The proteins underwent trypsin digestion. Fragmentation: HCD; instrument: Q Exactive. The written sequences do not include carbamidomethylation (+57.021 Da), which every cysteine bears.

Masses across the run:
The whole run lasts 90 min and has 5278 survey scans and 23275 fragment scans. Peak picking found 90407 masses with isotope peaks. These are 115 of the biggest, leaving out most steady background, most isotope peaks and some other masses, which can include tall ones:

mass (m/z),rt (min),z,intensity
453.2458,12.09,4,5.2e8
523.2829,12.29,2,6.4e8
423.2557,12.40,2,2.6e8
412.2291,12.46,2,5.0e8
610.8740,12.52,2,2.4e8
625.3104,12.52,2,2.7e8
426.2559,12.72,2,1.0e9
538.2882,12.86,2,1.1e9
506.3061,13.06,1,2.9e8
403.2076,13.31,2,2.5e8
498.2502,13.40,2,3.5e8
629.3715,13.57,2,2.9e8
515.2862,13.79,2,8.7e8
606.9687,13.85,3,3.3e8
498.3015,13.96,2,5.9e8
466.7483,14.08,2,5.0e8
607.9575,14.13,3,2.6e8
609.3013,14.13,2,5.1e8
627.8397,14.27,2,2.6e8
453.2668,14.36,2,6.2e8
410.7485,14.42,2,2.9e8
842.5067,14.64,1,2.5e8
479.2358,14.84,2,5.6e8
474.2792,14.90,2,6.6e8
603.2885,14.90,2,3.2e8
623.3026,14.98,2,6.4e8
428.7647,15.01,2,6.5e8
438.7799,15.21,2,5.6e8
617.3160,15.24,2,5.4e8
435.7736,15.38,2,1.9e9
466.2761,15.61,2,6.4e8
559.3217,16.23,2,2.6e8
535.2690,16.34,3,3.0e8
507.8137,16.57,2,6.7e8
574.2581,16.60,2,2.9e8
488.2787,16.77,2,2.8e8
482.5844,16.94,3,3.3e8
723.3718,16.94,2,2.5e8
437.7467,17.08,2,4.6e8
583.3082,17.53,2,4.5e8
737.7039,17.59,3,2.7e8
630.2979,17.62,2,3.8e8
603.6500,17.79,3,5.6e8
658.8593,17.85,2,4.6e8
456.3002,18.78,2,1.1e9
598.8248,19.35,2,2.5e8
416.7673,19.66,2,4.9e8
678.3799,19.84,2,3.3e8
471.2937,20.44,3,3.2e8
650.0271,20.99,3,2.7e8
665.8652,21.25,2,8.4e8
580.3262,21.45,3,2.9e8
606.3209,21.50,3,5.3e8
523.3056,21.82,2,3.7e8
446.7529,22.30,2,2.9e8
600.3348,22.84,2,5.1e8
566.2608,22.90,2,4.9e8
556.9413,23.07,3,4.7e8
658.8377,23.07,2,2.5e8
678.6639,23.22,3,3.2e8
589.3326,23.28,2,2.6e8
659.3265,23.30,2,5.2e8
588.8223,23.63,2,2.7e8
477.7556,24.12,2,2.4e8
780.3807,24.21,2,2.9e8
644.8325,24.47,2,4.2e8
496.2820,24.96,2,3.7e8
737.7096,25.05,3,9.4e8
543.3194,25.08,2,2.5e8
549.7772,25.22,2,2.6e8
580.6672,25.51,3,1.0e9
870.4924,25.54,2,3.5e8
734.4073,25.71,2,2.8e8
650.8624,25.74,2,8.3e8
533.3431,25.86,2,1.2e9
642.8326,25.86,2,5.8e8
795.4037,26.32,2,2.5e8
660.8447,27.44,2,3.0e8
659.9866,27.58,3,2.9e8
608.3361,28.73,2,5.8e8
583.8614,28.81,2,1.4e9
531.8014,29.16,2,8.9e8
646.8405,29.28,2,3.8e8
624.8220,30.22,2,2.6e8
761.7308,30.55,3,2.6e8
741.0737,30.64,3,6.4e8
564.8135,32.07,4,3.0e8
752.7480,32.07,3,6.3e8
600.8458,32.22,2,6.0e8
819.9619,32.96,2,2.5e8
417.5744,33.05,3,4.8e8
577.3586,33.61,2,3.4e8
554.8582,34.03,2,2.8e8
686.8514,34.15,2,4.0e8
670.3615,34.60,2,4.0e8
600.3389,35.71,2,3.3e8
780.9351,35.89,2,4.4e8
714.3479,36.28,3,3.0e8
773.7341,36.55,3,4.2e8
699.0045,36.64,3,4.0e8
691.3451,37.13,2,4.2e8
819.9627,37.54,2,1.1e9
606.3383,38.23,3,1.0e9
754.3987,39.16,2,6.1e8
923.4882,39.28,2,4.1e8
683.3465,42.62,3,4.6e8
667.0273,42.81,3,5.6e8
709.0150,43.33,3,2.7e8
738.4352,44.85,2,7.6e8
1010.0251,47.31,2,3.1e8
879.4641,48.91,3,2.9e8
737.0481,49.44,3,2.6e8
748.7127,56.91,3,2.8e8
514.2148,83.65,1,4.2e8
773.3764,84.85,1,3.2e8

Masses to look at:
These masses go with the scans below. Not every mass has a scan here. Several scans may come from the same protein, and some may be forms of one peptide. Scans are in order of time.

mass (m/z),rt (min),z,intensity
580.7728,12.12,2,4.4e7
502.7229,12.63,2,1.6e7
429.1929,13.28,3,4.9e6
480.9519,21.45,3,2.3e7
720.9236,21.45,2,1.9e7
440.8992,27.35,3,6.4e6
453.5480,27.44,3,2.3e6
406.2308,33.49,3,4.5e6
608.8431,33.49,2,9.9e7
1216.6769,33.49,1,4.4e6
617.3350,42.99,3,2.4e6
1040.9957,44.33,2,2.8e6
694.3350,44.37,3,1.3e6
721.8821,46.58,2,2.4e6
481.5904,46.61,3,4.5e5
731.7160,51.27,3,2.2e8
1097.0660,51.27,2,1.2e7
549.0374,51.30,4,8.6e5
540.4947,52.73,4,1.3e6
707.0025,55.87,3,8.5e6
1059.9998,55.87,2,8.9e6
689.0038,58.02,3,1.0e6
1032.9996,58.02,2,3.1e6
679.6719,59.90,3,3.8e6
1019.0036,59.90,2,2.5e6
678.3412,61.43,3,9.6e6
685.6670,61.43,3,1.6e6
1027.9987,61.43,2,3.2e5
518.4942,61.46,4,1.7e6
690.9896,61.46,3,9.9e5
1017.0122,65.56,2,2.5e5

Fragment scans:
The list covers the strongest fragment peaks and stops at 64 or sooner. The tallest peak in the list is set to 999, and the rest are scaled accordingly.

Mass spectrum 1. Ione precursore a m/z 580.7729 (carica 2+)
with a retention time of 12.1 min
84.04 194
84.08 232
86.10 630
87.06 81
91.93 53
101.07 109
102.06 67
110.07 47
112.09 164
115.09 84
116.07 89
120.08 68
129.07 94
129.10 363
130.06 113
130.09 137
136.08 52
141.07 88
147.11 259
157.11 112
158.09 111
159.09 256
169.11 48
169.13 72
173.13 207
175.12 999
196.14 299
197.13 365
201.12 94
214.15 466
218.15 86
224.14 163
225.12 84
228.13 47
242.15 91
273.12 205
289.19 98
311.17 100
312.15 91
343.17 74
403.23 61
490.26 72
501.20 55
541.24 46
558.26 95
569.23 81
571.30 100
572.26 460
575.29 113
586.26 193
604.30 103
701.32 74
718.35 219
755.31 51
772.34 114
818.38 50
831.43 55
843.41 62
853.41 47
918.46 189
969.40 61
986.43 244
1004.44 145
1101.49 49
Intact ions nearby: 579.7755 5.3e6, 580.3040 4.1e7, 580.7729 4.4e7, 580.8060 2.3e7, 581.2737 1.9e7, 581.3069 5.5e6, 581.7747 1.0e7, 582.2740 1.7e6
Explained peaks:
ion	m/z
y1	175.12
y4	575.29
y6	818.38
y8	1004.44
b3	343.17
b5	586.26
b6	772.34
b8	986.43
y1-H2O	157.11
y1-NH3	158.09
y2-NH3	273.12
y4-NH3	558.26
b5-NH3	569.23
b6-NH3	755.31
b8-NH3	969.40
p-NH3++	572.26
Imm-E-H2O	84.04
Imm-N	87.06
Imm-E	102.06
Imm-R-NH3	112.09
Imm-W	159.09
Possible identities:
* RGENEWVDR [firm]
Protein: Elongation factor Tu (tuf, B5Y989, Coprothermobacter proteolyticus)
Likely interfering peptide: QLSLNNSNAAK, 2+, precursor 580.30. Ions: y1 147.11, y2 218.15, b2 242.15, y3 289.19, y4 403.23, y5 490.26, y6 604.30, y7 718.35, y8 831.43, y9 918.46

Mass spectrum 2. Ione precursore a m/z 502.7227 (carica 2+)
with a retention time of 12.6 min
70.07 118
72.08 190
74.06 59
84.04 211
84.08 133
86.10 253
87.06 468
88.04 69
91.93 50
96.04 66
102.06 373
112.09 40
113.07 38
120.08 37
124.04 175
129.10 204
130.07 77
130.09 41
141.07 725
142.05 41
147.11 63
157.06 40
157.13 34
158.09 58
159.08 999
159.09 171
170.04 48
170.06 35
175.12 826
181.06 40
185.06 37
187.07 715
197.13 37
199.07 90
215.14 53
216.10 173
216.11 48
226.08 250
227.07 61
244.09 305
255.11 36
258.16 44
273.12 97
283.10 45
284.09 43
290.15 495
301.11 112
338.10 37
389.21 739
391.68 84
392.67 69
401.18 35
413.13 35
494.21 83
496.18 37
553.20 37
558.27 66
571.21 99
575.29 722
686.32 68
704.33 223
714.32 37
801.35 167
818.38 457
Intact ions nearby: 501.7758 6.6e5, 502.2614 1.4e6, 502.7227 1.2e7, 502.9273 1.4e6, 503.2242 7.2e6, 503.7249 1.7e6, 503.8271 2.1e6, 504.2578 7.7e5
Against scan 1, the neutral mass is about 156.10 Da lighter. The peaks in common include that scan's y1, y4 and y6. Moved by the same mass: that scan's b3 to 187.07 (b2 here).
Explained peaks:
ion	m/z
y1	175.12
y2	290.15
y3	389.21
y4	575.29
y5	704.33
y6	818.38
b2	187.07
b3	301.11
y1-NH3	158.09
y4-NH3	558.27
y5-H2O	686.32
y6-NH3	801.35
y6-NH3++	401.18
b3-H2O	283.10
b3-NH3	284.09
b4-NH3	413.13
a2	159.08
a3	273.12
p-NH3++	494.21
internal EN-CO	216.10
internal EN-H2O	226.08
internal EN	244.09
Imm-V	72.08
Imm-E-H2O	84.04
Imm-N	87.06
Imm-D	88.04
Imm-E	102.06
Imm-R-NH3	112.09
Imm-W	159.09
Possible identities:
* GENEWVDR [firm]
Protein: Elongation factor Tu (tuf, B5Y989, Coprothermobacter proteolyticus)

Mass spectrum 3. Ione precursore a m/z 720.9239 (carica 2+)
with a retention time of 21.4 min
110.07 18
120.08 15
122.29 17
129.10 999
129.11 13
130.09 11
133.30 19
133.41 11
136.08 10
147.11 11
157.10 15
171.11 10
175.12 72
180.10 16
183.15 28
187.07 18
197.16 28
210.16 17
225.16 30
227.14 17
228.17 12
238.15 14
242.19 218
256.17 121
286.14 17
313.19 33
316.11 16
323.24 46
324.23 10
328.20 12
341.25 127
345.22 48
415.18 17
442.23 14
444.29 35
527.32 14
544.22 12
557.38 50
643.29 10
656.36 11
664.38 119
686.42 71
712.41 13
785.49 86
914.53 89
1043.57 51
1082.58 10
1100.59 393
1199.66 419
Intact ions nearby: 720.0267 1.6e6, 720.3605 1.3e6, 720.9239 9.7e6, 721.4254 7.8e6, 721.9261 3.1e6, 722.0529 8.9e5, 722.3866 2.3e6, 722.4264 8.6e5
Explained peaks:
ion	m/z
y1	175.12
y3	345.22
y4	444.29
y5	557.38
y6	686.42
y7	785.49
y8	914.53
y9	1043.57
y10	1100.59
y11	1199.66
y12++	664.38
b2	242.19
b3	341.25
b5	527.32
b6	656.36
y3-NH3	328.20
y10-H2O	1082.58
b2-NH3	225.16
b3-H2O	323.24
b3-NH3	324.23
p-NH3++	712.41
internal VG-CO	129.10
internal VG	157.10
internal GL	171.11
internal GE	187.07
internal KV	228.17
internal VGE	286.14
internal GEE	316.11
internal VGEE	415.18
Possible identities:
* LKVGEEVEIVGLR [firm]
Protein: Elongation factor Tu (tuf, B5Y989, Coprothermobacter proteolyticus)

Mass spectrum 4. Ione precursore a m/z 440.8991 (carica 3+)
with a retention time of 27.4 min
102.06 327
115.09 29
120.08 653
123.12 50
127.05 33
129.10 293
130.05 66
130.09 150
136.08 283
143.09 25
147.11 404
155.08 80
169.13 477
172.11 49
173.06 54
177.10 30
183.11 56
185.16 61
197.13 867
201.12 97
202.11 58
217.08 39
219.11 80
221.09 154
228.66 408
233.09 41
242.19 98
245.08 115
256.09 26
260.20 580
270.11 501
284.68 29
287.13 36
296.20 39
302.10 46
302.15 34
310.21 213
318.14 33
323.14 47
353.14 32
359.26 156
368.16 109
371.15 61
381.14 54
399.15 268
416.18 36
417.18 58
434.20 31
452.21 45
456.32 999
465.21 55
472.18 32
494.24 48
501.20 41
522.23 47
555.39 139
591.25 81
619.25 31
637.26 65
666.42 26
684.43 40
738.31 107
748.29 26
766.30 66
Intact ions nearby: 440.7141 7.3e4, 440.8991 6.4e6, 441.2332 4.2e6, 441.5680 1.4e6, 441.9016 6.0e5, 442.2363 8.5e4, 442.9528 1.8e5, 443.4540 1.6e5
Explained peaks:
ion	m/z
y1	147.11
y2	260.20
y3	359.26
y4	456.32
y4++	228.66
y5	555.39
y6	684.43
b2	221.09
b3	368.16
b4	465.21
b5	522.23
b6	637.26
b7	766.30
y1-H2O	129.10
y1-NH3	130.09
y2-H2O	242.19
y6-H2O	666.42
b6-H2O	619.25
b7-H2O	748.29
a5	494.24
a7	738.31
internal PG	155.08
internal VP-CO	169.13
internal GD	173.06
internal VP	197.13
internal DE-CO	217.08
internal DE	245.08
internal PGD	270.11
internal VPV	296.20
internal GDE	302.10
internal GFP	302.15
internal PVI	310.21
internal PGDE	399.15
internal FPGD	417.18
Imm-E	102.06
Imm-F	120.08
Imm-Y	136.08
Possible identities:
* YGFPGDEVPVIK [firm]
Protein: Elongation factor Tu (tuf, B5Y989, Coprothermobacter proteolyticus)

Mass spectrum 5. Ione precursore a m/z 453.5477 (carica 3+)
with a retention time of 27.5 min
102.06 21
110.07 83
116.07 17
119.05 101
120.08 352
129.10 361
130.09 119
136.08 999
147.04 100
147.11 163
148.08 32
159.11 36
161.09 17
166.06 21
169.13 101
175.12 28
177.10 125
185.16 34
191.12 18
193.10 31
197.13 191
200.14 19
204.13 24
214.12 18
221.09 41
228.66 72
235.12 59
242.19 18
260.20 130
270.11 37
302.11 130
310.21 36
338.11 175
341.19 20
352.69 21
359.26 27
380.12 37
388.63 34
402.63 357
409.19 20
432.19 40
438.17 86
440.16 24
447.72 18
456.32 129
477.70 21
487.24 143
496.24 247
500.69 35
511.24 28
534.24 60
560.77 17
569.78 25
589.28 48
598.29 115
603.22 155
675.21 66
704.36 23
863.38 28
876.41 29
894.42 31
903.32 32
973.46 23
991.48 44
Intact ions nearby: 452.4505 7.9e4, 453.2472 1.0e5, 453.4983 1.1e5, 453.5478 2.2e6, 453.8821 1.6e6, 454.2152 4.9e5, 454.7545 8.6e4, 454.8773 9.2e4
Relative to scan 4, the neutral mass is about 37.95 Da heavier. The peaks in common include scan 4's b2, y1, y2, y3, y4 and y4++.
Explained peaks:
ion	m/z
y1	147.11
y2	260.20
y3	359.26
y4	456.32
y4++	228.66
y8	894.42
y8++	447.72
y9	991.48
y9++	496.24
y10++	569.78
y11++	598.29
b2	221.09
b8	903.32
y1-H2O	129.10
y1-NH3	130.09
y2-H2O	242.19
y6-H2O	704.36
y6-H2O++	352.69
y8-H2O	876.41
y9-H2O	973.46
y9-H2O++	487.24
y10-H2O++	560.77
y11-H2O++	589.28
a2	193.10
internal VP-CO	169.13
internal VP	197.13
internal PGD	270.11
internal PVI	310.21
Imm-F	120.08
Imm-Y	136.08
Possible identities:
* YGFPGDEVPVIK with a calcium ion in place of two protons (+37.947 Da) (unlocalised) [good]
Protein: Elongation factor Tu (tuf, B5Y989, Coprothermobacter proteolyticus)

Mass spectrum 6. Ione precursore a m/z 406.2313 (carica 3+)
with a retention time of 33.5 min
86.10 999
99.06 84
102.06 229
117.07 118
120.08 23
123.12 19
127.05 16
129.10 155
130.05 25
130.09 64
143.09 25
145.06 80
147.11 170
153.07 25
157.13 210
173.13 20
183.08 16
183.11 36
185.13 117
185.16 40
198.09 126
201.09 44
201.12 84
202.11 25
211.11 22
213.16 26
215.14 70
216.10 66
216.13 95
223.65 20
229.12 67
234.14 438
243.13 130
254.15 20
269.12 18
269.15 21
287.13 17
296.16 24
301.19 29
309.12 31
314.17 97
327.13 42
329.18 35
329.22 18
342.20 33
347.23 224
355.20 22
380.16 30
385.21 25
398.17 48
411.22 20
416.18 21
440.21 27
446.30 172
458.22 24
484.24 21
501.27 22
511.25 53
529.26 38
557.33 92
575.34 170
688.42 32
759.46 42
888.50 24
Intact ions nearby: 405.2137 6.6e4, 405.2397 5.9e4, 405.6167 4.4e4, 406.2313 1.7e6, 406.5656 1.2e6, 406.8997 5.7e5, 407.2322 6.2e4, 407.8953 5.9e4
Explained peaks:
ion	m/z
y1	147.11
y2	234.14
y3	347.23
y4	446.30
y4++	223.65
y5	575.34
y6	688.42
y7	759.46
y8	888.50
b2	145.06
b3	216.10
b4	329.18
b5	458.22
b6	529.26
y1-H2O	129.10
y1-NH3	130.09
y2-H2O	216.13
y3-H2O	329.22
y4-NH3++	215.14
y5-H2O	557.33
b2-H2O	127.05
b3-H2O	198.09
b5-H2O	440.21
b6-H2O	511.25
a2	117.07
a4	301.19
a6	501.27
internal AL-CO	157.13
internal LS-CO	173.13
internal EA-H2O	183.08
internal LS-H2O	183.11
internal AL	185.13
internal VL-CO	185.16
internal EA	201.09
internal LS	201.12
internal EV-H2O	211.11
internal VL	213.16
internal EV	229.12
internal LE	243.13
internal ALE-H2O	296.16
internal ALE	314.17
internal LEV	342.20
internal ALEA	385.21
Imm-L/I	86.10
Imm-E	102.06
Possible identities:
* GSALEALEVLSK [firm]
Protein: Elongation factor Tu (tuf, B5Y989, Coprothermobacter proteolyticus)

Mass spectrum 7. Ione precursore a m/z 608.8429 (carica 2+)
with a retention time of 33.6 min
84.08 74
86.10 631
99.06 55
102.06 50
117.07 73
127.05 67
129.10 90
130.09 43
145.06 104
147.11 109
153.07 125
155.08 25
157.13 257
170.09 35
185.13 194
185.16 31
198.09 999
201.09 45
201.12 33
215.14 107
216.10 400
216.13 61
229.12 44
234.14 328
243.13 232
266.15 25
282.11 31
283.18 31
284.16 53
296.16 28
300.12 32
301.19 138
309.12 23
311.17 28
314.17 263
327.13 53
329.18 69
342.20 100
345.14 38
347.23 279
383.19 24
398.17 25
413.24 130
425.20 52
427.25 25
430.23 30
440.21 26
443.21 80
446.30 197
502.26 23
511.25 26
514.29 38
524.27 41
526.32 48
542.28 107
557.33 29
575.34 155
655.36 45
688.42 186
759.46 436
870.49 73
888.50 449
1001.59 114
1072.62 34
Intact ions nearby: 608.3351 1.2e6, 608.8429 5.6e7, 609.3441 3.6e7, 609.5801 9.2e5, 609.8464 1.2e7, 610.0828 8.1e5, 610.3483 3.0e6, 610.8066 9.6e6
The same neutral mass as scan 6, in a different charge state and at about the same time. Shared peaks include that scan's y1, y2, y3, y4, y5, y6, y7 and y8.
Explained peaks:
ion	m/z
y1	147.11
y2	234.14
y3	347.23
y4	446.30
y5	575.34
y6	688.42
y7	759.46
y8	888.50
y9	1001.59
y10	1072.62
b2	145.06
b3	216.10
b4	329.18
y1-H2O	129.10
y1-NH3	130.09
y2-H2O	216.13
y5-H2O	557.33
y8-H2O	870.49
b2-H2O	127.05
b3-H2O	198.09
b4-H2O	311.17
b5-H2O	440.21
b6-H2O	511.25
a2	117.07
a4	301.19
internal AL-CO	157.13
internal AL	185.13
internal EA	201.09
internal LS	201.12
internal LE-CO	215.14
internal EV	229.12
internal LE	243.13
internal ALE-H2O	296.16
internal ALE	314.17
internal LEV	342.20
internal ALEV	413.24
internal LEAL	427.25
internal EALE	443.21
Imm-K-NH3	84.08
Imm-L/I	86.10
Imm-E	102.06
Possible identities:
* GSALEALEVLSK [firm]
Protein: Elongation factor Tu (tuf, B5Y989, Coprothermobacter proteolyticus)

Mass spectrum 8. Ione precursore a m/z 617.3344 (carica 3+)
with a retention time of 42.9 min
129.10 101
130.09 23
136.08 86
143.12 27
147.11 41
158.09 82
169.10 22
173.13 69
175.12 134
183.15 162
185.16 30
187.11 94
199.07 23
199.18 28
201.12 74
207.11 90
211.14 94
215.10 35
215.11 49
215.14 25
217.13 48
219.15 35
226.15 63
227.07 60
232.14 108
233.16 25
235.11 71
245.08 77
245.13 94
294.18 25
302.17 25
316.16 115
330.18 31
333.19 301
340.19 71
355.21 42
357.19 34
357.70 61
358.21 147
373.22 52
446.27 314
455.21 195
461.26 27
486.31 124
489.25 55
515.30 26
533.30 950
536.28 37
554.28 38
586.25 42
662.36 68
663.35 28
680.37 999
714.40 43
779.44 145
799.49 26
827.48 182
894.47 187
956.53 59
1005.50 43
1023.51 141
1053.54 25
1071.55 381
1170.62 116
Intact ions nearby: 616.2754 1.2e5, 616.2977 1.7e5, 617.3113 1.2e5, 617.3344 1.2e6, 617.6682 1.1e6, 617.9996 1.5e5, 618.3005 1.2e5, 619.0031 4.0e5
Explained peaks:
ion	m/z
y1	175.12
y2	232.14
y3	333.19
y4	446.27
y5	533.30
y6	680.37
y7	779.44
y8	894.47
y9	1023.51
b2	226.15
b3	373.22
b4	486.31
b6	714.40
b6++	357.70
b7	827.48
b8	956.53
b9	1071.55
b9++	536.28
b10	1170.62
y1-NH3	158.09
y2-NH3	215.11
y3-NH3	316.16
y5-H2O	515.30
y6-H2O	662.36
y6-NH3	663.35
y9-H2O	1005.50
b3-H2O	355.21
b9-H2O	1053.54
a7	799.49
internal SI-CO	173.13
internal PI-CO	183.15
internal DV-CO	187.11
internal SI	201.12
internal FS-CO	207.11
internal PI	211.14
internal DV	215.10
internal IT	215.14
internal PF-CO	217.13
internal ED-H2O	227.07
internal FS	235.11
internal ED	245.08
internal PF	245.13
internal SIT	302.17
internal PIE	340.19
internal PFL	358.21
internal PIED	455.21
internal PFLM	489.25
internal PIEDV	554.28
Possible identities:
* KPFLMPIEDVFSITGR [firm]
Protein: Elongation factor Tu (tuf, B5Y989, Coprothermobacter proteolyticus)

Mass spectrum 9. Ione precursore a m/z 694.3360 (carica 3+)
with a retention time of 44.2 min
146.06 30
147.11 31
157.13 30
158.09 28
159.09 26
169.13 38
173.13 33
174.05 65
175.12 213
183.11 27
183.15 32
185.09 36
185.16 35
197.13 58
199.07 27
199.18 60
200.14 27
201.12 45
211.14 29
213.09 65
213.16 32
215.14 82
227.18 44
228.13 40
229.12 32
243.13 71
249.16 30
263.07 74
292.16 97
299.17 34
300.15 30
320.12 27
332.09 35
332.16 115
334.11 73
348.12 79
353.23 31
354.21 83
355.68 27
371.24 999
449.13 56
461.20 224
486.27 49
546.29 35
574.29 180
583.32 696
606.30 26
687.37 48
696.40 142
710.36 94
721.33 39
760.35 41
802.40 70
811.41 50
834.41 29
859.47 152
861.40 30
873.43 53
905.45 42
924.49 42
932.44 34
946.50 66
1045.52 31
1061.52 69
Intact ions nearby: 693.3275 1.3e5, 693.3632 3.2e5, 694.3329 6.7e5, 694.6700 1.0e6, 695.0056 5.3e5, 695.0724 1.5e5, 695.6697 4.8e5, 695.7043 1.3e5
Explained peaks:
ion	m/z
y1	175.12
y3	371.24
y4	486.27
y5	583.32
y5++	292.16
y6	696.40
y7	859.47
y8	946.50
y9	1061.52
b2	332.16
b3	461.20
b4	574.29
b5	687.37
b6	802.40
b7	873.43
y1-NH3	158.09
y3-H2O	353.23
y3-NH3	354.21
a4	546.29
internal PV-CO	169.13
internal IP-CO	183.15
internal PD-CO	185.09
internal PV	197.13
internal LI-CO	199.18
internal ID-CO	201.12
internal IP	211.14
internal PD	213.09
internal EL-CO	215.14
internal LI	227.18
internal ID	229.12
internal EL	243.13
internal M[Oxidation]D	263.07
internal IDA	300.15
internal W[Dioxidation]E-CO	320.12
internal DAM[Oxidation]	334.11
internal W[Dioxidation]E	348.12
internal DAM[Oxidation]D	449.13
Imm-W	159.09
Possible identities:
* IW[Dioxidation]ELIDAM[Oxidation]DSYIPDPVR [good]
Protein: Elongation factor Tu (tuf, B5Y989, Coprothermobacter proteolyticus)

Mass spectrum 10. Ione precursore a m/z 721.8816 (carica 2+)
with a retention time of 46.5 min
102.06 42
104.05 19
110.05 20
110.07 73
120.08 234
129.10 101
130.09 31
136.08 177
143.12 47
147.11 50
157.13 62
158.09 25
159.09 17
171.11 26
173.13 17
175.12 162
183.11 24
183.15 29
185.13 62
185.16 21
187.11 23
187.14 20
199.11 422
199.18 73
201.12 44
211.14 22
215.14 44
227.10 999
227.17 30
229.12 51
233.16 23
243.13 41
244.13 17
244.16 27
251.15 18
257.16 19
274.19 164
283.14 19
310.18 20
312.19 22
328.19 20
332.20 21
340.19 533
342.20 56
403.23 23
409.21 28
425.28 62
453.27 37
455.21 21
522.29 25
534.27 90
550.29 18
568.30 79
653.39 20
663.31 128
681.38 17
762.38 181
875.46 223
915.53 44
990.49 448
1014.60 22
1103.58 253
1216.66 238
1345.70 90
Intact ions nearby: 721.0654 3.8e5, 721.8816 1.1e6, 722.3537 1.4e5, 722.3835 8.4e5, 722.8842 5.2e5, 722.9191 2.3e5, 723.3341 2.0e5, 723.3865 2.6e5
Explained peaks:
ion	m/z
y1	175.12
y2	274.19
y3	403.23
y4	534.27
y5	663.31
y6	762.38
y7	875.46
y9	1103.58
y10	1216.66
y11	1345.70
b2	227.10
b3	340.19
b5	568.30
b6	681.38
y1-NH3	158.09
y2-NH3	257.16
b5-H2O	550.29
a2	199.11
a3	312.19
a6	653.39
internal VE-CO	201.12
internal EL-CO	215.14
internal VE	229.12
internal EL	243.13
internal ELV	342.20
Imm-E	102.06
Imm-M	104.05
Possible identities:
* PELVELVEMEVR [firm]
Protein: Elongation factor Tu (tuf, B5Y989, Coprothermobacter proteolyticus)

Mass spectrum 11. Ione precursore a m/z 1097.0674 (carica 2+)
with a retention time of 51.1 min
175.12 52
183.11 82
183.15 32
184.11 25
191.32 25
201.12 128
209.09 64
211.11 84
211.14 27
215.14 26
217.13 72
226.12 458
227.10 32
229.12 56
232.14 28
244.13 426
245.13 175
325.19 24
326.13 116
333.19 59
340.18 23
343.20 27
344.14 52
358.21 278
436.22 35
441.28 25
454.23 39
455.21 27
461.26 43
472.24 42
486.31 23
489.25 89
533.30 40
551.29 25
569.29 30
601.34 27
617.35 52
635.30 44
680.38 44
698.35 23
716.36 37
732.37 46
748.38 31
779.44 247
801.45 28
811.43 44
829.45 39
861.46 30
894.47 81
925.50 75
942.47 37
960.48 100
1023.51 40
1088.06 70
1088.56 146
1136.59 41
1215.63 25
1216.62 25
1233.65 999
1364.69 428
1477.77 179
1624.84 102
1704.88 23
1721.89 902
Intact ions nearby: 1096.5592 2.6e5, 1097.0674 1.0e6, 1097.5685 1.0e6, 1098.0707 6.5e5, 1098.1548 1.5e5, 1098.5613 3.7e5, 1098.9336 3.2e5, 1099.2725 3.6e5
Relative to scan 8, this peptide measures about 343.14 Da heavier. Recurring here: that scan's y1, y2, y3, y5, y6, y7, y8 and y9. Moved by the same mass: that scan's b2 to 569.29 (b5 here), b3 to 716.36 (b6 here), b4 to 829.45 (b7 here).
Explained peaks:
ion	m/z
y1	175.12
y2	232.14
y3	333.19
y5	533.30
y6	680.38
y7	779.44
y8	894.47
y9	1023.51
y10	1136.59
y11	1233.65
y12	1364.69
y13	1477.77
y14	1624.84
y15	1721.89
y16++	925.50
b2	229.12
b3	344.14
b4	472.24
b5	569.29
b6	716.36
b7	829.45
b8	960.48
y11-H2O	1215.63
y11-NH3	1216.62
y15-NH3	1704.88
b2-H2O	211.11
b3-H2O	326.13
b4-H2O	454.23
b4-NH3	455.21
b5-H2O	551.29
b6-H2O	698.35
b7-H2O	811.43
b8-H2O	942.47
b13-H2O++	748.38
a2	201.12
a7	801.45
p-H2O++	1088.06
p-NH3++	1088.56
internal PI-CO	183.15
internal PI	211.14
internal IT	215.14
internal PF-CO	217.13
internal DK	244.13
internal PF	245.13
internal PIE	340.18
internal VDK	343.20
internal PFL	358.21
internal KPFL	486.31
internal PFLM	489.25
Possible identities:
* EVDKPFLMPIEDVFSITGR [firm]
Protein: Elongation factor Tu (tuf, B5Y989, Coprothermobacter proteolyticus)

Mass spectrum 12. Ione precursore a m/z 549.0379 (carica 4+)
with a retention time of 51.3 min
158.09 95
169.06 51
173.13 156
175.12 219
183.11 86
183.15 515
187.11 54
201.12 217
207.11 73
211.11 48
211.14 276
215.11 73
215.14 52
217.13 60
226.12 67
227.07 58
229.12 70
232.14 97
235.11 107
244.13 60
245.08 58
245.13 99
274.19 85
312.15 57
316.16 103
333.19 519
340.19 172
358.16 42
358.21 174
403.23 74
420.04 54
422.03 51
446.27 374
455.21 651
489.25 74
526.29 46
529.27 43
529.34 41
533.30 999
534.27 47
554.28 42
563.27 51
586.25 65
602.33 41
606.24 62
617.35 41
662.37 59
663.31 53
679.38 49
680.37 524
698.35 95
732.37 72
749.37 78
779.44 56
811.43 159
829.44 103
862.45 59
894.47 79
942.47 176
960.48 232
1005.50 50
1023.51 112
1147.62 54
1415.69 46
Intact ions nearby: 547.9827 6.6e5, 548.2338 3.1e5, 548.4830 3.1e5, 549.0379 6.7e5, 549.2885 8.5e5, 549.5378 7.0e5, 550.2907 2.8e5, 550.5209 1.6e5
The same neutral mass as scan 11, at another charge and at about the same time. Shared peaks include that scan's y1, y2, y3, y5, y6, y7, y8 and y9.
Explained peaks:
ion	m/z
y1	175.12
y2	232.14
y3	333.19
y4	446.27
y5	533.30
y6	680.37
y7	779.44
y8	894.47
y9	1023.51
b2	229.12
b7	829.44
b8	960.48
b9++	529.27
y1-NH3	158.09
y2-NH3	215.11
y3-NH3	316.16
y6-H2O	662.37
y9-H2O	1005.50
b2-H2O	211.11
b4-NH3	455.21
b6-H2O	698.35
b7-H2O	811.43
b8-H2O	942.47
a2	201.12
internal PI-CO	183.15
internal FS-CO	207.11
internal PI	211.14
internal IT	215.14
internal PF-CO	217.13
internal ED-H2O	227.07
internal FS	235.11
internal DK	244.13
internal ED	245.08
internal PF	245.13
internal PIE	340.19
internal IED	358.16
internal PFL	358.21
internal PFLM	489.25
internal PIEDV	554.28
Possible identities:
* EVDKPFLMPIEDVFSITGR [firm]
Protein: Elongation factor Tu (tuf, B5Y989, Coprothermobacter proteolyticus)

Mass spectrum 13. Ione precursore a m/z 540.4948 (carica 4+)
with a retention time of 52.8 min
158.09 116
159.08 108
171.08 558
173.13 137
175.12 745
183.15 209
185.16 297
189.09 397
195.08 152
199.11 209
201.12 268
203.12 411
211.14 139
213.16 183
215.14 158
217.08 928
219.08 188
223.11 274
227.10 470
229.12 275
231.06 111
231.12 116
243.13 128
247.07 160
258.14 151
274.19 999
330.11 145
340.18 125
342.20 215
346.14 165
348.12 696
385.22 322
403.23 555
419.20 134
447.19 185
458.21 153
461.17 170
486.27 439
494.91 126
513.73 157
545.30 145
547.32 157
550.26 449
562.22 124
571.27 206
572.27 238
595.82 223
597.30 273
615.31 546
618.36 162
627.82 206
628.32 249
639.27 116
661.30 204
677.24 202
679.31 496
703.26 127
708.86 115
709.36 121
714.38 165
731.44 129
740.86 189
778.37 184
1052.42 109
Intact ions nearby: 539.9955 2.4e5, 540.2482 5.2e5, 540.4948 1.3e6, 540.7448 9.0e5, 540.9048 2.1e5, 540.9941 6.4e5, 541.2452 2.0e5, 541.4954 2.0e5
Relative to scan 10, this peptide measures about 716.20 Da heavier. Shared peaks include that scan's y1, y2 and y3.
Explained peaks:
ion	m/z
y1	175.12
y2	274.19
y3	403.23
y4	550.26
y5	703.26
y7++	458.21
y9++	572.27
b2	217.08
b3	348.12
b4	447.19
b5	562.22
b6	677.24
y1-NH3	158.09
y3-H2O	385.22
y4-CH4SO	486.27
y5-CH4SO	639.27
y8-H2O++	513.73
b3-H2O	330.11
a2	189.09
a4	419.20
internal PEL	340.18
internal ELV	342.20
internal DMV	346.14
internal DMVD	461.17
Possible identities:
* TDMVDDPELVELVEM[Oxidation]EVR + an aluminium ion in place of three protons (+23.958 Da) (site open) [good]
Protein: Elongation factor Tu (tuf, B5Y989, Coprothermobacter proteolyticus)

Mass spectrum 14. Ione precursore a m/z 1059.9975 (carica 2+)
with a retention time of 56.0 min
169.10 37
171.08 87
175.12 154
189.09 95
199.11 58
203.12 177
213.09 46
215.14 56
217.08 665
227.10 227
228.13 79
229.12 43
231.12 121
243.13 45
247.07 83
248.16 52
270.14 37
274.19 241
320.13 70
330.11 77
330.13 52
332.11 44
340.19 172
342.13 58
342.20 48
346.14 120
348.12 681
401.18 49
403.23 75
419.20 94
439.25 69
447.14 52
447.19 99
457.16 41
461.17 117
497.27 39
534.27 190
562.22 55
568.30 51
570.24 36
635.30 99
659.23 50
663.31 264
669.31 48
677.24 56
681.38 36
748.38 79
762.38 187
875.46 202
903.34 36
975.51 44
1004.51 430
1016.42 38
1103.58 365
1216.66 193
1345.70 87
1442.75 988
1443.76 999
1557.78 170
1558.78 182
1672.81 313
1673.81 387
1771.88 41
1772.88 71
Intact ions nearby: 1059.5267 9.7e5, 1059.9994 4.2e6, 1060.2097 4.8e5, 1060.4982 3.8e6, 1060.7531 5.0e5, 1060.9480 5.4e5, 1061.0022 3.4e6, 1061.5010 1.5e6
Against scan 10, the neutral mass is about 676.23 Da heavier. The peaks in common include that scan's y3, y4, y5, y6, y7, y9, y10 and y11. Moved by the same mass: scan 10's b2 to 903.34 (b8 here), b3 to 1016.42 (b9 here).
Explained peaks:
ion	m/z
y1	175.12
y2	274.19
y3	403.23
y4	534.27
y5	663.31
y6	762.38
y7	875.46
y8	1004.51
y9	1103.58
y10	1216.66
y11	1345.70
y12	1442.75
y13	1557.78
y14	1672.81
y15	1771.88
b2	217.08
b3	348.12
b4	447.19
b5	562.22
b6	677.24
b8	903.34
b9	1016.42
b3-H2O	330.11
b6-H2O	659.23
a2	189.09
a3	320.13
a4	419.20
internal PE-CO	199.11
internal MV-CO	203.12
internal DP	213.09
internal EL-CO	215.14
internal PE	227.10
internal VE	229.12
internal MV	231.12
internal EL	243.13
internal DM	247.07
internal VDD	330.13
internal PEL	340.19
internal DPE	342.13
internal ELV	342.20
internal DMV	346.14
internal PELV	439.25
internal DDPE	457.16
internal DMVD	461.17
internal PELVE	568.30
internal PELVEL	681.38
y12 13C	1443.76
y13 13C	1558.78
y14 13C	1673.81
y15 13C	1772.88
Possible identities:
* TDMVDDPELVELVEMEVR [firm]
Protein: Elongation factor Tu (tuf, B5Y989, Coprothermobacter proteolyticus)

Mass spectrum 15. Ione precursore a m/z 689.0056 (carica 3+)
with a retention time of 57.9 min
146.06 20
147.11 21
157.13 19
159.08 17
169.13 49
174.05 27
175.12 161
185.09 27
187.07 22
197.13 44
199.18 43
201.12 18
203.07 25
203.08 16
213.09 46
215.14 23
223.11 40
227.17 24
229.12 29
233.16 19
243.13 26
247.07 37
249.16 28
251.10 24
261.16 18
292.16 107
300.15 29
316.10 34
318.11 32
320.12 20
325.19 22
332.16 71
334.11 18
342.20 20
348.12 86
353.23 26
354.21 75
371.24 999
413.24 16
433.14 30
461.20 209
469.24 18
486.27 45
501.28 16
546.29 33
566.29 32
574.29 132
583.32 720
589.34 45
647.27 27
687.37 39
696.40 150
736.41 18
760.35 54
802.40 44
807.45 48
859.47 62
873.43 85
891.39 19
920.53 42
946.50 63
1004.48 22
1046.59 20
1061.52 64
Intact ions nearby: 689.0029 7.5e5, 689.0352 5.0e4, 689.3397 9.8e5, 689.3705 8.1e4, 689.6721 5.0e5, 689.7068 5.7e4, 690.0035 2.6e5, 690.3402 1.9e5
Against scan 9, the neutral mass is about 15.99 Da lighter. Recurring here: scan 9's y3, y4, y5, y5++, y6, y7, y8 and y9.
Explained peaks:
ion	m/z
y1	175.12
y3	371.24
y4	486.27
y5	583.32
y5++	292.16
y6	696.40
y7	859.47
y8	946.50
y9	1061.52
b2	332.16
b3	461.20
b4	574.29
b5	687.37
b6	802.40
b7	873.43
b8	1004.48
y3-H2O	353.23
y3-NH3	354.21
y4-NH3	469.24
y5-NH3	566.29
a4	546.29
internal DA-CO	159.08
internal PV-CO	169.13
internal PD-CO	185.09
internal DA	187.07
internal PV	197.13
internal LI-CO	199.18
internal ID-CO	201.12
internal DS	203.07
internal AM	203.08
internal PD	213.09
internal EL-CO	215.14
internal SY-CO	223.11
internal LI	227.17
internal ID	229.12
internal EL	243.13
internal MD	247.07
internal SY	251.10
internal IDA	300.15
internal MDS-H2O	316.10
internal DAM	318.11
internal W[Dioxidation]E-CO	320.12
internal MDS	334.11
internal LID	342.20
internal W[Dioxidation]E	348.12
internal LIDA	413.24
internal DAMD	433.14
Possible identities:
* IW[Dioxidation]ELIDAMDSYIPDPVR [good]
Protein: Elongation factor Tu (tuf, B5Y989, Coprothermobacter proteolyticus)

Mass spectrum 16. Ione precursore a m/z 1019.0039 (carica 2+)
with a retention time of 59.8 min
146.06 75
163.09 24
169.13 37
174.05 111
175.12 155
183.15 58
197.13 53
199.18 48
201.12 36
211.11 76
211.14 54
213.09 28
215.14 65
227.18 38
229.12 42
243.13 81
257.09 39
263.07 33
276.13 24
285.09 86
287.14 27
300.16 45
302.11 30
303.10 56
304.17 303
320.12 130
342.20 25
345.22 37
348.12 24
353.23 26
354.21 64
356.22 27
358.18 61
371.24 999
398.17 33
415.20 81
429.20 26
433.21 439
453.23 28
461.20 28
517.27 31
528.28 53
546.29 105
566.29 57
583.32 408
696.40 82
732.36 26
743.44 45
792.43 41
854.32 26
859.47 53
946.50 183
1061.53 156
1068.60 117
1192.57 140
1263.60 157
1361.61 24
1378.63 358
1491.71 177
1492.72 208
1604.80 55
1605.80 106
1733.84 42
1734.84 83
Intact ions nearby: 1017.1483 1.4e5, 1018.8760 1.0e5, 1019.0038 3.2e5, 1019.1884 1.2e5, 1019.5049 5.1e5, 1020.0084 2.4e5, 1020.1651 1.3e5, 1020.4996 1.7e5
Compared with scan 15, the neutral mass is about 28.00 Da lighter. Shared peaks include scan 15's y1, y3, y5, y6, y7, y8 and y9. Moved by the same mass: scan 15's b2 to 304.17, b3 to 433.21, b4 to 546.29.
Explained peaks:
ion	m/z
y1	175.12
y3	371.24
y5	583.32
y6	696.40
y7	859.47
y8	946.50
y9	1061.53
y10	1192.57
y11	1263.60
y12	1378.63
y13	1491.71
y14	1604.80
y15	1733.84
b2	304.17
b3	433.21
b4	546.29
y3-H2O	353.23
y3-NH3	354.21
y5-NH3	566.29
y12-NH3	1361.61
b3-H2O	415.20
b4-H2O	528.28
internal PV-CO	169.13
internal IP-CO	183.15
internal PV	197.13
internal LI-CO	199.18
internal ID-CO	201.12
internal IP	211.14
internal PD	213.09
internal EL-CO	215.14
internal LI	227.18
internal ID	229.12
internal EL	243.13
internal IDA	300.16
internal W[Trp->Kynurenin]E-H2O	302.11
internal W[Trp->Kynurenin]E	320.12
internal LID	342.20
internal ELI	356.22
y13 13C	1492.72
y14 13C	1605.80
y15 13C	1734.84
Possible identities:
* IW[Trp->Kynurenin]ELIDAMDSYIPDPVR [good]
Protein: Elongation factor Tu (tuf, B5Y989, Coprothermobacter proteolyticus)

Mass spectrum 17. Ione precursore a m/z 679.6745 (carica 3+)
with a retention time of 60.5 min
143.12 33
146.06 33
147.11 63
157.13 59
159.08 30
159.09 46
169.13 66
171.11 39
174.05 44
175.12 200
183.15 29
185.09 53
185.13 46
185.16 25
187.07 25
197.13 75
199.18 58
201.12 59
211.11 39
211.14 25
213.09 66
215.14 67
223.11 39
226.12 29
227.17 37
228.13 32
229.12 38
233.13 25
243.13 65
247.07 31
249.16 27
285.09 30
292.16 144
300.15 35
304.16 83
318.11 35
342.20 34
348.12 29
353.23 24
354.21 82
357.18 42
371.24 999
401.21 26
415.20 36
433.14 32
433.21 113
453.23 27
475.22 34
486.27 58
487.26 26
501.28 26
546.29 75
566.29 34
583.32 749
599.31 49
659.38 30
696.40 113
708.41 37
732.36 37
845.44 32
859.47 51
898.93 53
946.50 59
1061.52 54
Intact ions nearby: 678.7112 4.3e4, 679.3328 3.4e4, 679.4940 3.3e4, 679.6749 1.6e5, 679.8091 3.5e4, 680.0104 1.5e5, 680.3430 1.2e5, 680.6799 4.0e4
Same neutral mass as scan 16, in a different charge state. Shared peaks include scan 16's b4, y1, y3, y5, y6, y7, y8 and y9.
Explained peaks:
ion	m/z
y1	175.12
y3	371.24
y4	486.27
y5	583.32
y5++	292.16
y6	696.40
y7	859.47
y8	946.50
y9	1061.52
b2	304.16
b3	433.21
b4	546.29
b5	659.38
b7	845.44
y3-H2O	353.23
y3-NH3	354.21
y5-NH3	566.29
b3-H2O	415.20
internal DA-CO	159.08
internal PV-CO	169.13
internal IP-CO	183.15
internal PD-CO	185.09
internal DA	187.07
internal PV	197.13
internal LI-CO	199.18
internal ID-CO	201.12
internal IP	211.14
internal PD	213.09
internal EL-CO	215.14
internal LI	227.17
internal ID	229.12
internal EL	243.13
internal MD	247.07
internal IDA	300.15
internal DAM	318.11
internal LID	342.20
internal DAMD	433.14
Imm-W	159.09
Possible identities:
* IW[Trp->Kynurenin]ELIDAMDSYIPDPVR [good]
Protein: Elongation factor Tu (tuf, B5Y989, Coprothermobacter proteolyticus)

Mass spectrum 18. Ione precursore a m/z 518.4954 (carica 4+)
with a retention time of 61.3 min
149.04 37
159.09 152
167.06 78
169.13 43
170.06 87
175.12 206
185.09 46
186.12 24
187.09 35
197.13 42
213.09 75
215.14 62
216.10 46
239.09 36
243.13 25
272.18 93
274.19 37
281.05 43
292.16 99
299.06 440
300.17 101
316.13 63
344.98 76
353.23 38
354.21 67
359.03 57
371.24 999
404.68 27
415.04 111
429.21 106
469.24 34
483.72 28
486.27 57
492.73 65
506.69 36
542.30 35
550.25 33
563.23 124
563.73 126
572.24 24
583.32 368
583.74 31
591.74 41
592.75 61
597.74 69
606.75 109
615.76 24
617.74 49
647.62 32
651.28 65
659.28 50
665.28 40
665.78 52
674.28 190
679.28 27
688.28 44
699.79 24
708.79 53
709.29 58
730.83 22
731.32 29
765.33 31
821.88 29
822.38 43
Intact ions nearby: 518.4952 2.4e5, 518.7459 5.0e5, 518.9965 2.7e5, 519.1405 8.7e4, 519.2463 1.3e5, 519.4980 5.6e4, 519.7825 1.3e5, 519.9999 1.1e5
Compared with scan 15, this peptide measures about 5.96 Da heavier. Shared peaks include that scan's y1, y3, y4, y5 and y5++.
Explained peaks:
ion	m/z
y1	175.12
y2	274.19
y3	371.24
y3++	186.12
y4	486.27
y5	583.32
y5++	292.16
y9++	550.25
y10++	615.76
y11++	651.28
y12++	708.79
y13++	765.33
y14++	821.88
b2	300.17
b3	429.21
b4	542.30
y3-H2O	353.23
y3-NH3	354.21
y4-NH3	469.24
y12-H2O++	699.79
a2	272.18
internal PV-CO	169.13
internal PD-CO	185.09
internal PV	197.13
internal PD	213.09
internal EL-CO	215.14
internal EL	243.13
internal WE	316.13
Imm-W	159.09
y12++ 13C	709.29
y14++ 13C	822.38
Possible identities:
* IWELIDAMDSYIPDPVR with a potassium ion in place of a proton (+37.956 Da) (unlocalised) [good]
Protein: Elongation factor Tu (tuf, B5Y989, Coprothermobacter proteolyticus)

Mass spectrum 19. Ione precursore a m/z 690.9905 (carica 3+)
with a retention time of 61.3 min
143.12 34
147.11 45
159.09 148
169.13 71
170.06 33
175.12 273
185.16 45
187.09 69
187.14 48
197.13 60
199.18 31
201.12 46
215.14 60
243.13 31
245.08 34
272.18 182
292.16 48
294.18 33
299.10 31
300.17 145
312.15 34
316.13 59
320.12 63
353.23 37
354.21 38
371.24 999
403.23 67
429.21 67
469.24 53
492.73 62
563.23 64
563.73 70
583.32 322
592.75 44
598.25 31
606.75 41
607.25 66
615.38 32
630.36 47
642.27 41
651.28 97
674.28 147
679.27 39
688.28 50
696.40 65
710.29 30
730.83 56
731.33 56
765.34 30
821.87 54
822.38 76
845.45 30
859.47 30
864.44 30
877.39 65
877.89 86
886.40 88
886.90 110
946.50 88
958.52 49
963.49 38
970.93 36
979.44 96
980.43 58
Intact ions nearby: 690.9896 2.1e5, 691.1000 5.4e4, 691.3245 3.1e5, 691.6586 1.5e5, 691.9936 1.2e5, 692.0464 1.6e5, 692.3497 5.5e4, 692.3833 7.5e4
Same neutral mass as scan 18, in a different charge state and at about the same time. A modification may sit on another residue here, which would move the fragments between the two sites. Recurring here: scan 18's b3, y1, y3, y5, y5++, y11++, y13++ and y14++.
Explained peaks:
ion	m/z
y1	175.12
y3	371.24
y5	583.32
y5++	292.16
y6	696.40
y7	859.47
y8	946.50
y11++	651.28
y13++	765.34
y14++	821.87
y15++	886.40
y16++	979.44
b2	300.17
b3	429.21
y3-H2O	353.23
y3-NH3	354.21
y4-NH3	469.24
y10-H2O++	606.75
y10-NH3++	607.25
y11-H2O++	642.27
y15-H2O++	877.39
y15-NH3++	877.89
a2	272.18
internal PV-CO	169.13
internal PV	197.13
internal EL-CO	215.14
internal EL	243.13
internal DPV	312.15
internal WE	316.13
Imm-W	159.09
y14++ 13C	822.38
y15++ 13C	886.90
Possible identities:
* IWELIDAMDSYIPDPVR and a calcium ion in place of two protons (+37.947 Da), position not fixed by the fragments [good]
Protein: Elongation factor Tu (tuf, B5Y989, Coprothermobacter proteolyticus)

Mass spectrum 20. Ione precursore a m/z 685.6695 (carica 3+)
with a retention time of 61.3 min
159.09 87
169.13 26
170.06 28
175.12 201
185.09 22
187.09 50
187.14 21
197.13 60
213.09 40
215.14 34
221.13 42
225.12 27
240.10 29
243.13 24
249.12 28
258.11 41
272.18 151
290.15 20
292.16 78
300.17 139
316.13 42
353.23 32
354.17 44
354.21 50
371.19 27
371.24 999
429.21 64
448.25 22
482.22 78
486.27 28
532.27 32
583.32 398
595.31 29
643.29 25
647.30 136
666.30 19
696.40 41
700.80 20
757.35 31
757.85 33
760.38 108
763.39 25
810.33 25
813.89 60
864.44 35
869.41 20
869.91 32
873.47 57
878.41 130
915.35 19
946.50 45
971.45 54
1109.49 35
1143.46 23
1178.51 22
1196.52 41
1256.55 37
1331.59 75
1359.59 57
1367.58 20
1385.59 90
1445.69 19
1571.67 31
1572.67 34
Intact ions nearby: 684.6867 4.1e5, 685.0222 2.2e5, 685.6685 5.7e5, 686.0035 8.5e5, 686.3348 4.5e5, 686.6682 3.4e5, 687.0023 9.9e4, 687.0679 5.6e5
Relative to scan 15, this peptide measures about 10.01 Da lighter. Recurring here: scan 15's y1, y3, y4, y5, y5++, y6 and y8.
Explained peaks:
ion	m/z
y1	175.12
y3	371.24
y4	486.27
y5	583.32
y5++	292.16
y6	696.40
y8	946.50
y12++	700.80
y13++	757.35
y14++	813.89
y15++	878.41
y16++	971.45
b2	300.17
b3	429.21
b9	1109.49
b10	1196.52
b11	1359.59
y3-H2O	353.23
y3-NH3	354.21
y15-H2O++	869.41
y15-NH3++	869.91
b10-H2O	1178.51
a2	272.18
a11	1331.59
internal PV-CO	169.13
internal PD-CO	185.09
internal PV	197.13
internal PD	213.09
internal EL-CO	215.14
internal EL-H2O	225.12
internal EL	243.13
internal WE	316.13
Imm-W	159.09
y13++ 13C	757.85
Possible identities:
* IWELIDAMDSYIPDPVR + a sodium ion in place of a proton (+21.982 Da) (site open) [good]
Protein: Elongation factor Tu (tuf, B5Y989, Coprothermobacter proteolyticus)

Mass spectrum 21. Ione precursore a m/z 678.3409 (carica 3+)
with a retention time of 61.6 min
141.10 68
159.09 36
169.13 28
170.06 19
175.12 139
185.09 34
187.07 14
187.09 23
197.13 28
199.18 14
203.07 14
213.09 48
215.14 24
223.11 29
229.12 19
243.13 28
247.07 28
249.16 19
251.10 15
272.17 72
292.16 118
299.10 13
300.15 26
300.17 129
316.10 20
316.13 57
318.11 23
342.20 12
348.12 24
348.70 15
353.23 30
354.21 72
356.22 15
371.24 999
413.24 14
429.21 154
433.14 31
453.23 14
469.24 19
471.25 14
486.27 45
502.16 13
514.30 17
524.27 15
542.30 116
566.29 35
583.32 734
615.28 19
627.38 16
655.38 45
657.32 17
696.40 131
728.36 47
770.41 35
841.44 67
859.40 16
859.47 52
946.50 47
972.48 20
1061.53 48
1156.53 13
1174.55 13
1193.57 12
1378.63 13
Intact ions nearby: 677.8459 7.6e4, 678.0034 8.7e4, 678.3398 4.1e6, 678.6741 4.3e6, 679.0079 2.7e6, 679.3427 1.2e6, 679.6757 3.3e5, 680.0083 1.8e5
Against scan 16, this peptide measures about 3.99 Da lighter. The peaks in common include scan 16's y1, y3, y5, y6, y7, y8, y9 and y12. Shifted by that mass: scan 16's b2 to 300.17, b3 to 429.21, b4 to 542.30.
Explained peaks:
ion	m/z
y1	175.12
y3	371.24
y4	486.27
y5	583.32
y5++	292.16
y6	696.40
y6++	348.70
y7	859.47
y8	946.50
y9	1061.53
y12	1378.63
b2	300.17
b3	429.21
b4	542.30
b5	655.38
b6	770.41
b7	841.44
b8	972.48
b10	1174.55
y3-H2O	353.23
y3-NH3	354.21
y4-NH3	469.24
y5-NH3	566.29
b10-H2O	1156.53
a2	272.17
a4	514.30
a5	627.38
internal PV-CO	169.13
internal PD-CO	185.09
internal DA	187.07
internal PV	197.13
internal DS	203.07
internal PD	213.09
internal EL-CO	215.14
internal SY-CO	223.11
internal ID	229.12
internal EL	243.13
internal MD	247.07
internal SY	251.10
internal IDA	300.15
internal WE	316.13
internal DAM	318.11
internal LID	342.20
internal ELI	356.22
internal LIDA	413.24
internal DAMD	433.14
internal ELID	471.25
Imm-W	159.09
Possible identities:
* IWELIDAMDSYIPDPVR [firm]
Protein: Elongation factor Tu (tuf, B5Y989, Coprothermobacter proteolyticus)

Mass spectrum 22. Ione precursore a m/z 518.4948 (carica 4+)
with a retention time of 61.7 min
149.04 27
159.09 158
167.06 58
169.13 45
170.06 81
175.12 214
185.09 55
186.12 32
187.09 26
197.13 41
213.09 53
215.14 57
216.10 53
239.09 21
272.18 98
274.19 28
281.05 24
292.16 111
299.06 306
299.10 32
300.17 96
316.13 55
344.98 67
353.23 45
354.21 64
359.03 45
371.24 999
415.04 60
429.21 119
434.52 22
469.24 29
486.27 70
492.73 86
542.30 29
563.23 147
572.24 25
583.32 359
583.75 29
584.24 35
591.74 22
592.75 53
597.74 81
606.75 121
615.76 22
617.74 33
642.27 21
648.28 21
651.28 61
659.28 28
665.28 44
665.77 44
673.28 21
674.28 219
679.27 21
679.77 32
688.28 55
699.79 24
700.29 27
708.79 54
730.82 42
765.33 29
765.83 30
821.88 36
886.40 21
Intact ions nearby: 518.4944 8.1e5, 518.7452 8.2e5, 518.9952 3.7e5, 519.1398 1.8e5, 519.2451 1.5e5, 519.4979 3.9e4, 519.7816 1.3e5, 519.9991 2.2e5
The same precursor as scan 18 and at about the same time. Shared peaks include that scan's y4, y5, y5++, y10++, y11++, y12++, y13++ and y14++.
Explained peaks:
ion	m/z
y1	175.12
y2	274.19
y3	371.24
y3++	186.12
y4	486.27
y5	583.32
y5++	292.16
y10++	615.76
y11++	651.28
y12++	708.79
y13++	765.33
y14++	821.88
y15++	886.40
b2	300.17
b3	429.21
b4	542.30
y3-H2O	353.23
y3-NH3	354.21
y4-NH3	469.24
y11-H2O++	642.27
y12-H2O++	699.79
y12-NH3++	700.29
a2	272.18
internal PV-CO	169.13
internal PD-CO	185.09
internal PV	197.13
internal PD	213.09
internal WE	316.13
Imm-W	159.09
y13++ 13C	765.83
Possible identities:
* IWELIDAMDSYIPDPVR, carrying a potassium ion in place of a proton (+37.956 Da) at an undetermined site [good]
Protein: Elongation factor Tu (tuf, B5Y989, Coprothermobacter proteolyticus)

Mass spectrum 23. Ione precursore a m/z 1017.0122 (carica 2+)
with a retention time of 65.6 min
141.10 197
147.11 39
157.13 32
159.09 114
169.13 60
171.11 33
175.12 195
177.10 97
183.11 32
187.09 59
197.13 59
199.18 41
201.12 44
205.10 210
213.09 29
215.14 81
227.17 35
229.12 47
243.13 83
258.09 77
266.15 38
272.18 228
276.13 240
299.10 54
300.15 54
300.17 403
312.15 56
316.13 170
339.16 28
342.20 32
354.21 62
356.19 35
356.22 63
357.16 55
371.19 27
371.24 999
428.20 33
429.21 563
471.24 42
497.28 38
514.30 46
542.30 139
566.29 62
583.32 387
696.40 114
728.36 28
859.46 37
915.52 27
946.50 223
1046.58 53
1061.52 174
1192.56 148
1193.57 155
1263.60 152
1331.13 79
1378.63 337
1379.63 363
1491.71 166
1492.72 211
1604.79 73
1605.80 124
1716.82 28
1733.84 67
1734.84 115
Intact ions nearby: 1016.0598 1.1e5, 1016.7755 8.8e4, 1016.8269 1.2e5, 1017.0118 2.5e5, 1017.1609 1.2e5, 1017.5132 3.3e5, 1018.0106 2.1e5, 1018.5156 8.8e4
The same neutral mass as scan 21, in a different charge state, but 4 min later. Shared peaks include scan 21's y1, y3, y5, y6, y7, y8, y9 and y12.
Explained peaks:
ion	m/z
y1	175.12
y3	371.24
y5	583.32
y6	696.40
y7	859.46
y8	946.50
y9	1061.52
y10	1192.56
y11	1263.60
y12	1378.63
y13	1491.71
y14	1604.79
y15	1733.84
b2	300.17
b3	429.21
b4	542.30
y3-NH3	354.21
y5-NH3	566.29
y15-NH3	1716.82
a2	272.18
a4	514.30
internal PV-CO	169.13
internal PV	197.13
internal LI-CO	199.18
internal ID-CO	201.12
internal PD	213.09
internal EL-CO	215.14
internal LI	227.17
internal ID	229.12
internal EL	243.13
internal IDA	300.15
internal DPV	312.15
internal WE	316.13
internal LID	342.20
internal ELI	356.22
internal ELID	471.24
Imm-W	159.09
y10 13C	1193.57
y12 13C	1379.63
y13 13C	1492.72
y14 13C	1605.80
y15 13C	1734.84
Possible identities:
* IWELIDAMDSYIPDPVR [good]
Protein: Elongation factor Tu (tuf, B5Y989, Coprothermobacter proteolyticus)

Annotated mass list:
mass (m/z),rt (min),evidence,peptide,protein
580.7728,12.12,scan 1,RGENEWVDR,tuf
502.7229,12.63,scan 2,GENEWVDR,tuf
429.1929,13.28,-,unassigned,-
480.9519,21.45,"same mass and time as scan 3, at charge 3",LKVGEEVEIVGLR,tuf
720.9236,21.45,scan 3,LKVGEEVEIVGLR,tuf
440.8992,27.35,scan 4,YGFPGDEVPVIK,tuf
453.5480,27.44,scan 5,YGFPGDEVPVIK with a calcium ion in place of two protons (+37.947 Da) (unlocalised),tuf
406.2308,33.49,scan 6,GSALEALEVLSK,tuf
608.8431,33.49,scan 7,GSALEALEVLSK,tuf
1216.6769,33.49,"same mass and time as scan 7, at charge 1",GSALEALEVLSK,tuf
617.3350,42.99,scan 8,KPFLMPIEDVFSITGR,tuf
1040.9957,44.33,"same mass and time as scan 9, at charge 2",IW[Dioxidation]ELIDAM[Oxidation]DSYIPDPVR,tuf
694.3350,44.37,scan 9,IW[Dioxidation]ELIDAM[Oxidation]DSYIPDPVR,tuf
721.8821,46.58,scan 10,PELVELVEMEVR,tuf
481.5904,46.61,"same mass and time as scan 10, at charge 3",PELVELVEMEVR,tuf
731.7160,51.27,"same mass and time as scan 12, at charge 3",EVDKPFLMPIEDVFSITGR,tuf
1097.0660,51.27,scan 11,EVDKPFLMPIEDVFSITGR,tuf
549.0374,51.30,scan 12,EVDKPFLMPIEDVFSITGR,tuf
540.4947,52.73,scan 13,TDMVDDPELVELVEM[Oxidation]EVR with an aluminium ion in place of three protons (+23.958 Da); the site is not settled,tuf
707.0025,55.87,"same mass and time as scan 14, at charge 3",TDMVDDPELVELVEMEVR,tuf
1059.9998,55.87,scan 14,TDMVDDPELVELVEMEVR,tuf
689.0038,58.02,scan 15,IW[Dioxidation]ELIDAMDSYIPDPVR,tuf
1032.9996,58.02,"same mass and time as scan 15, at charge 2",IW[Dioxidation]ELIDAMDSYIPDPVR,tuf
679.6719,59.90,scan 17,IW[Trp->Kynurenin]ELIDAMDSYIPDPVR,tuf
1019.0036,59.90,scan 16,IW[Trp->Kynurenin]ELIDAMDSYIPDPVR,tuf
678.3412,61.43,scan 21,IWELIDAMDSYIPDPVR,tuf
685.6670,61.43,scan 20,IWELIDAMDSYIPDPVR + a sodium ion in place of a proton (+21.982 Da) (site open),tuf
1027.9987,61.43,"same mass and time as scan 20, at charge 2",IWELIDAMDSYIPDPVR + a sodium ion in place of a proton (+21.982 Da) (site open),tuf
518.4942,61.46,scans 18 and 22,IWELIDAMDSYIPDPVR with a potassium ion in place of a proton (+37.956 Da); the site is not settled,tuf
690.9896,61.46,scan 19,"IWELIDAMDSYIPDPVR and a calcium ion in place of two protons (+37.947 Da), position not fixed by the fragments",tuf
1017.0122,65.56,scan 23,IWELIDAMDSYIPDPVR,tuf

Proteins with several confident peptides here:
- Scans 1, 2, 3, 4, 5, 6, 7, 8, 9, 10, 11, 12, 13, 14, 15, 16, 17, 18, 19, 20, 21, 22 and 23: 10 peptides of Elongation factor Tu (tuf, B5Y989, Coprothermobacter proteolyticus). These scans cover residues 138-155, 161-184, 190-234 and 247-259 of its 405 residues.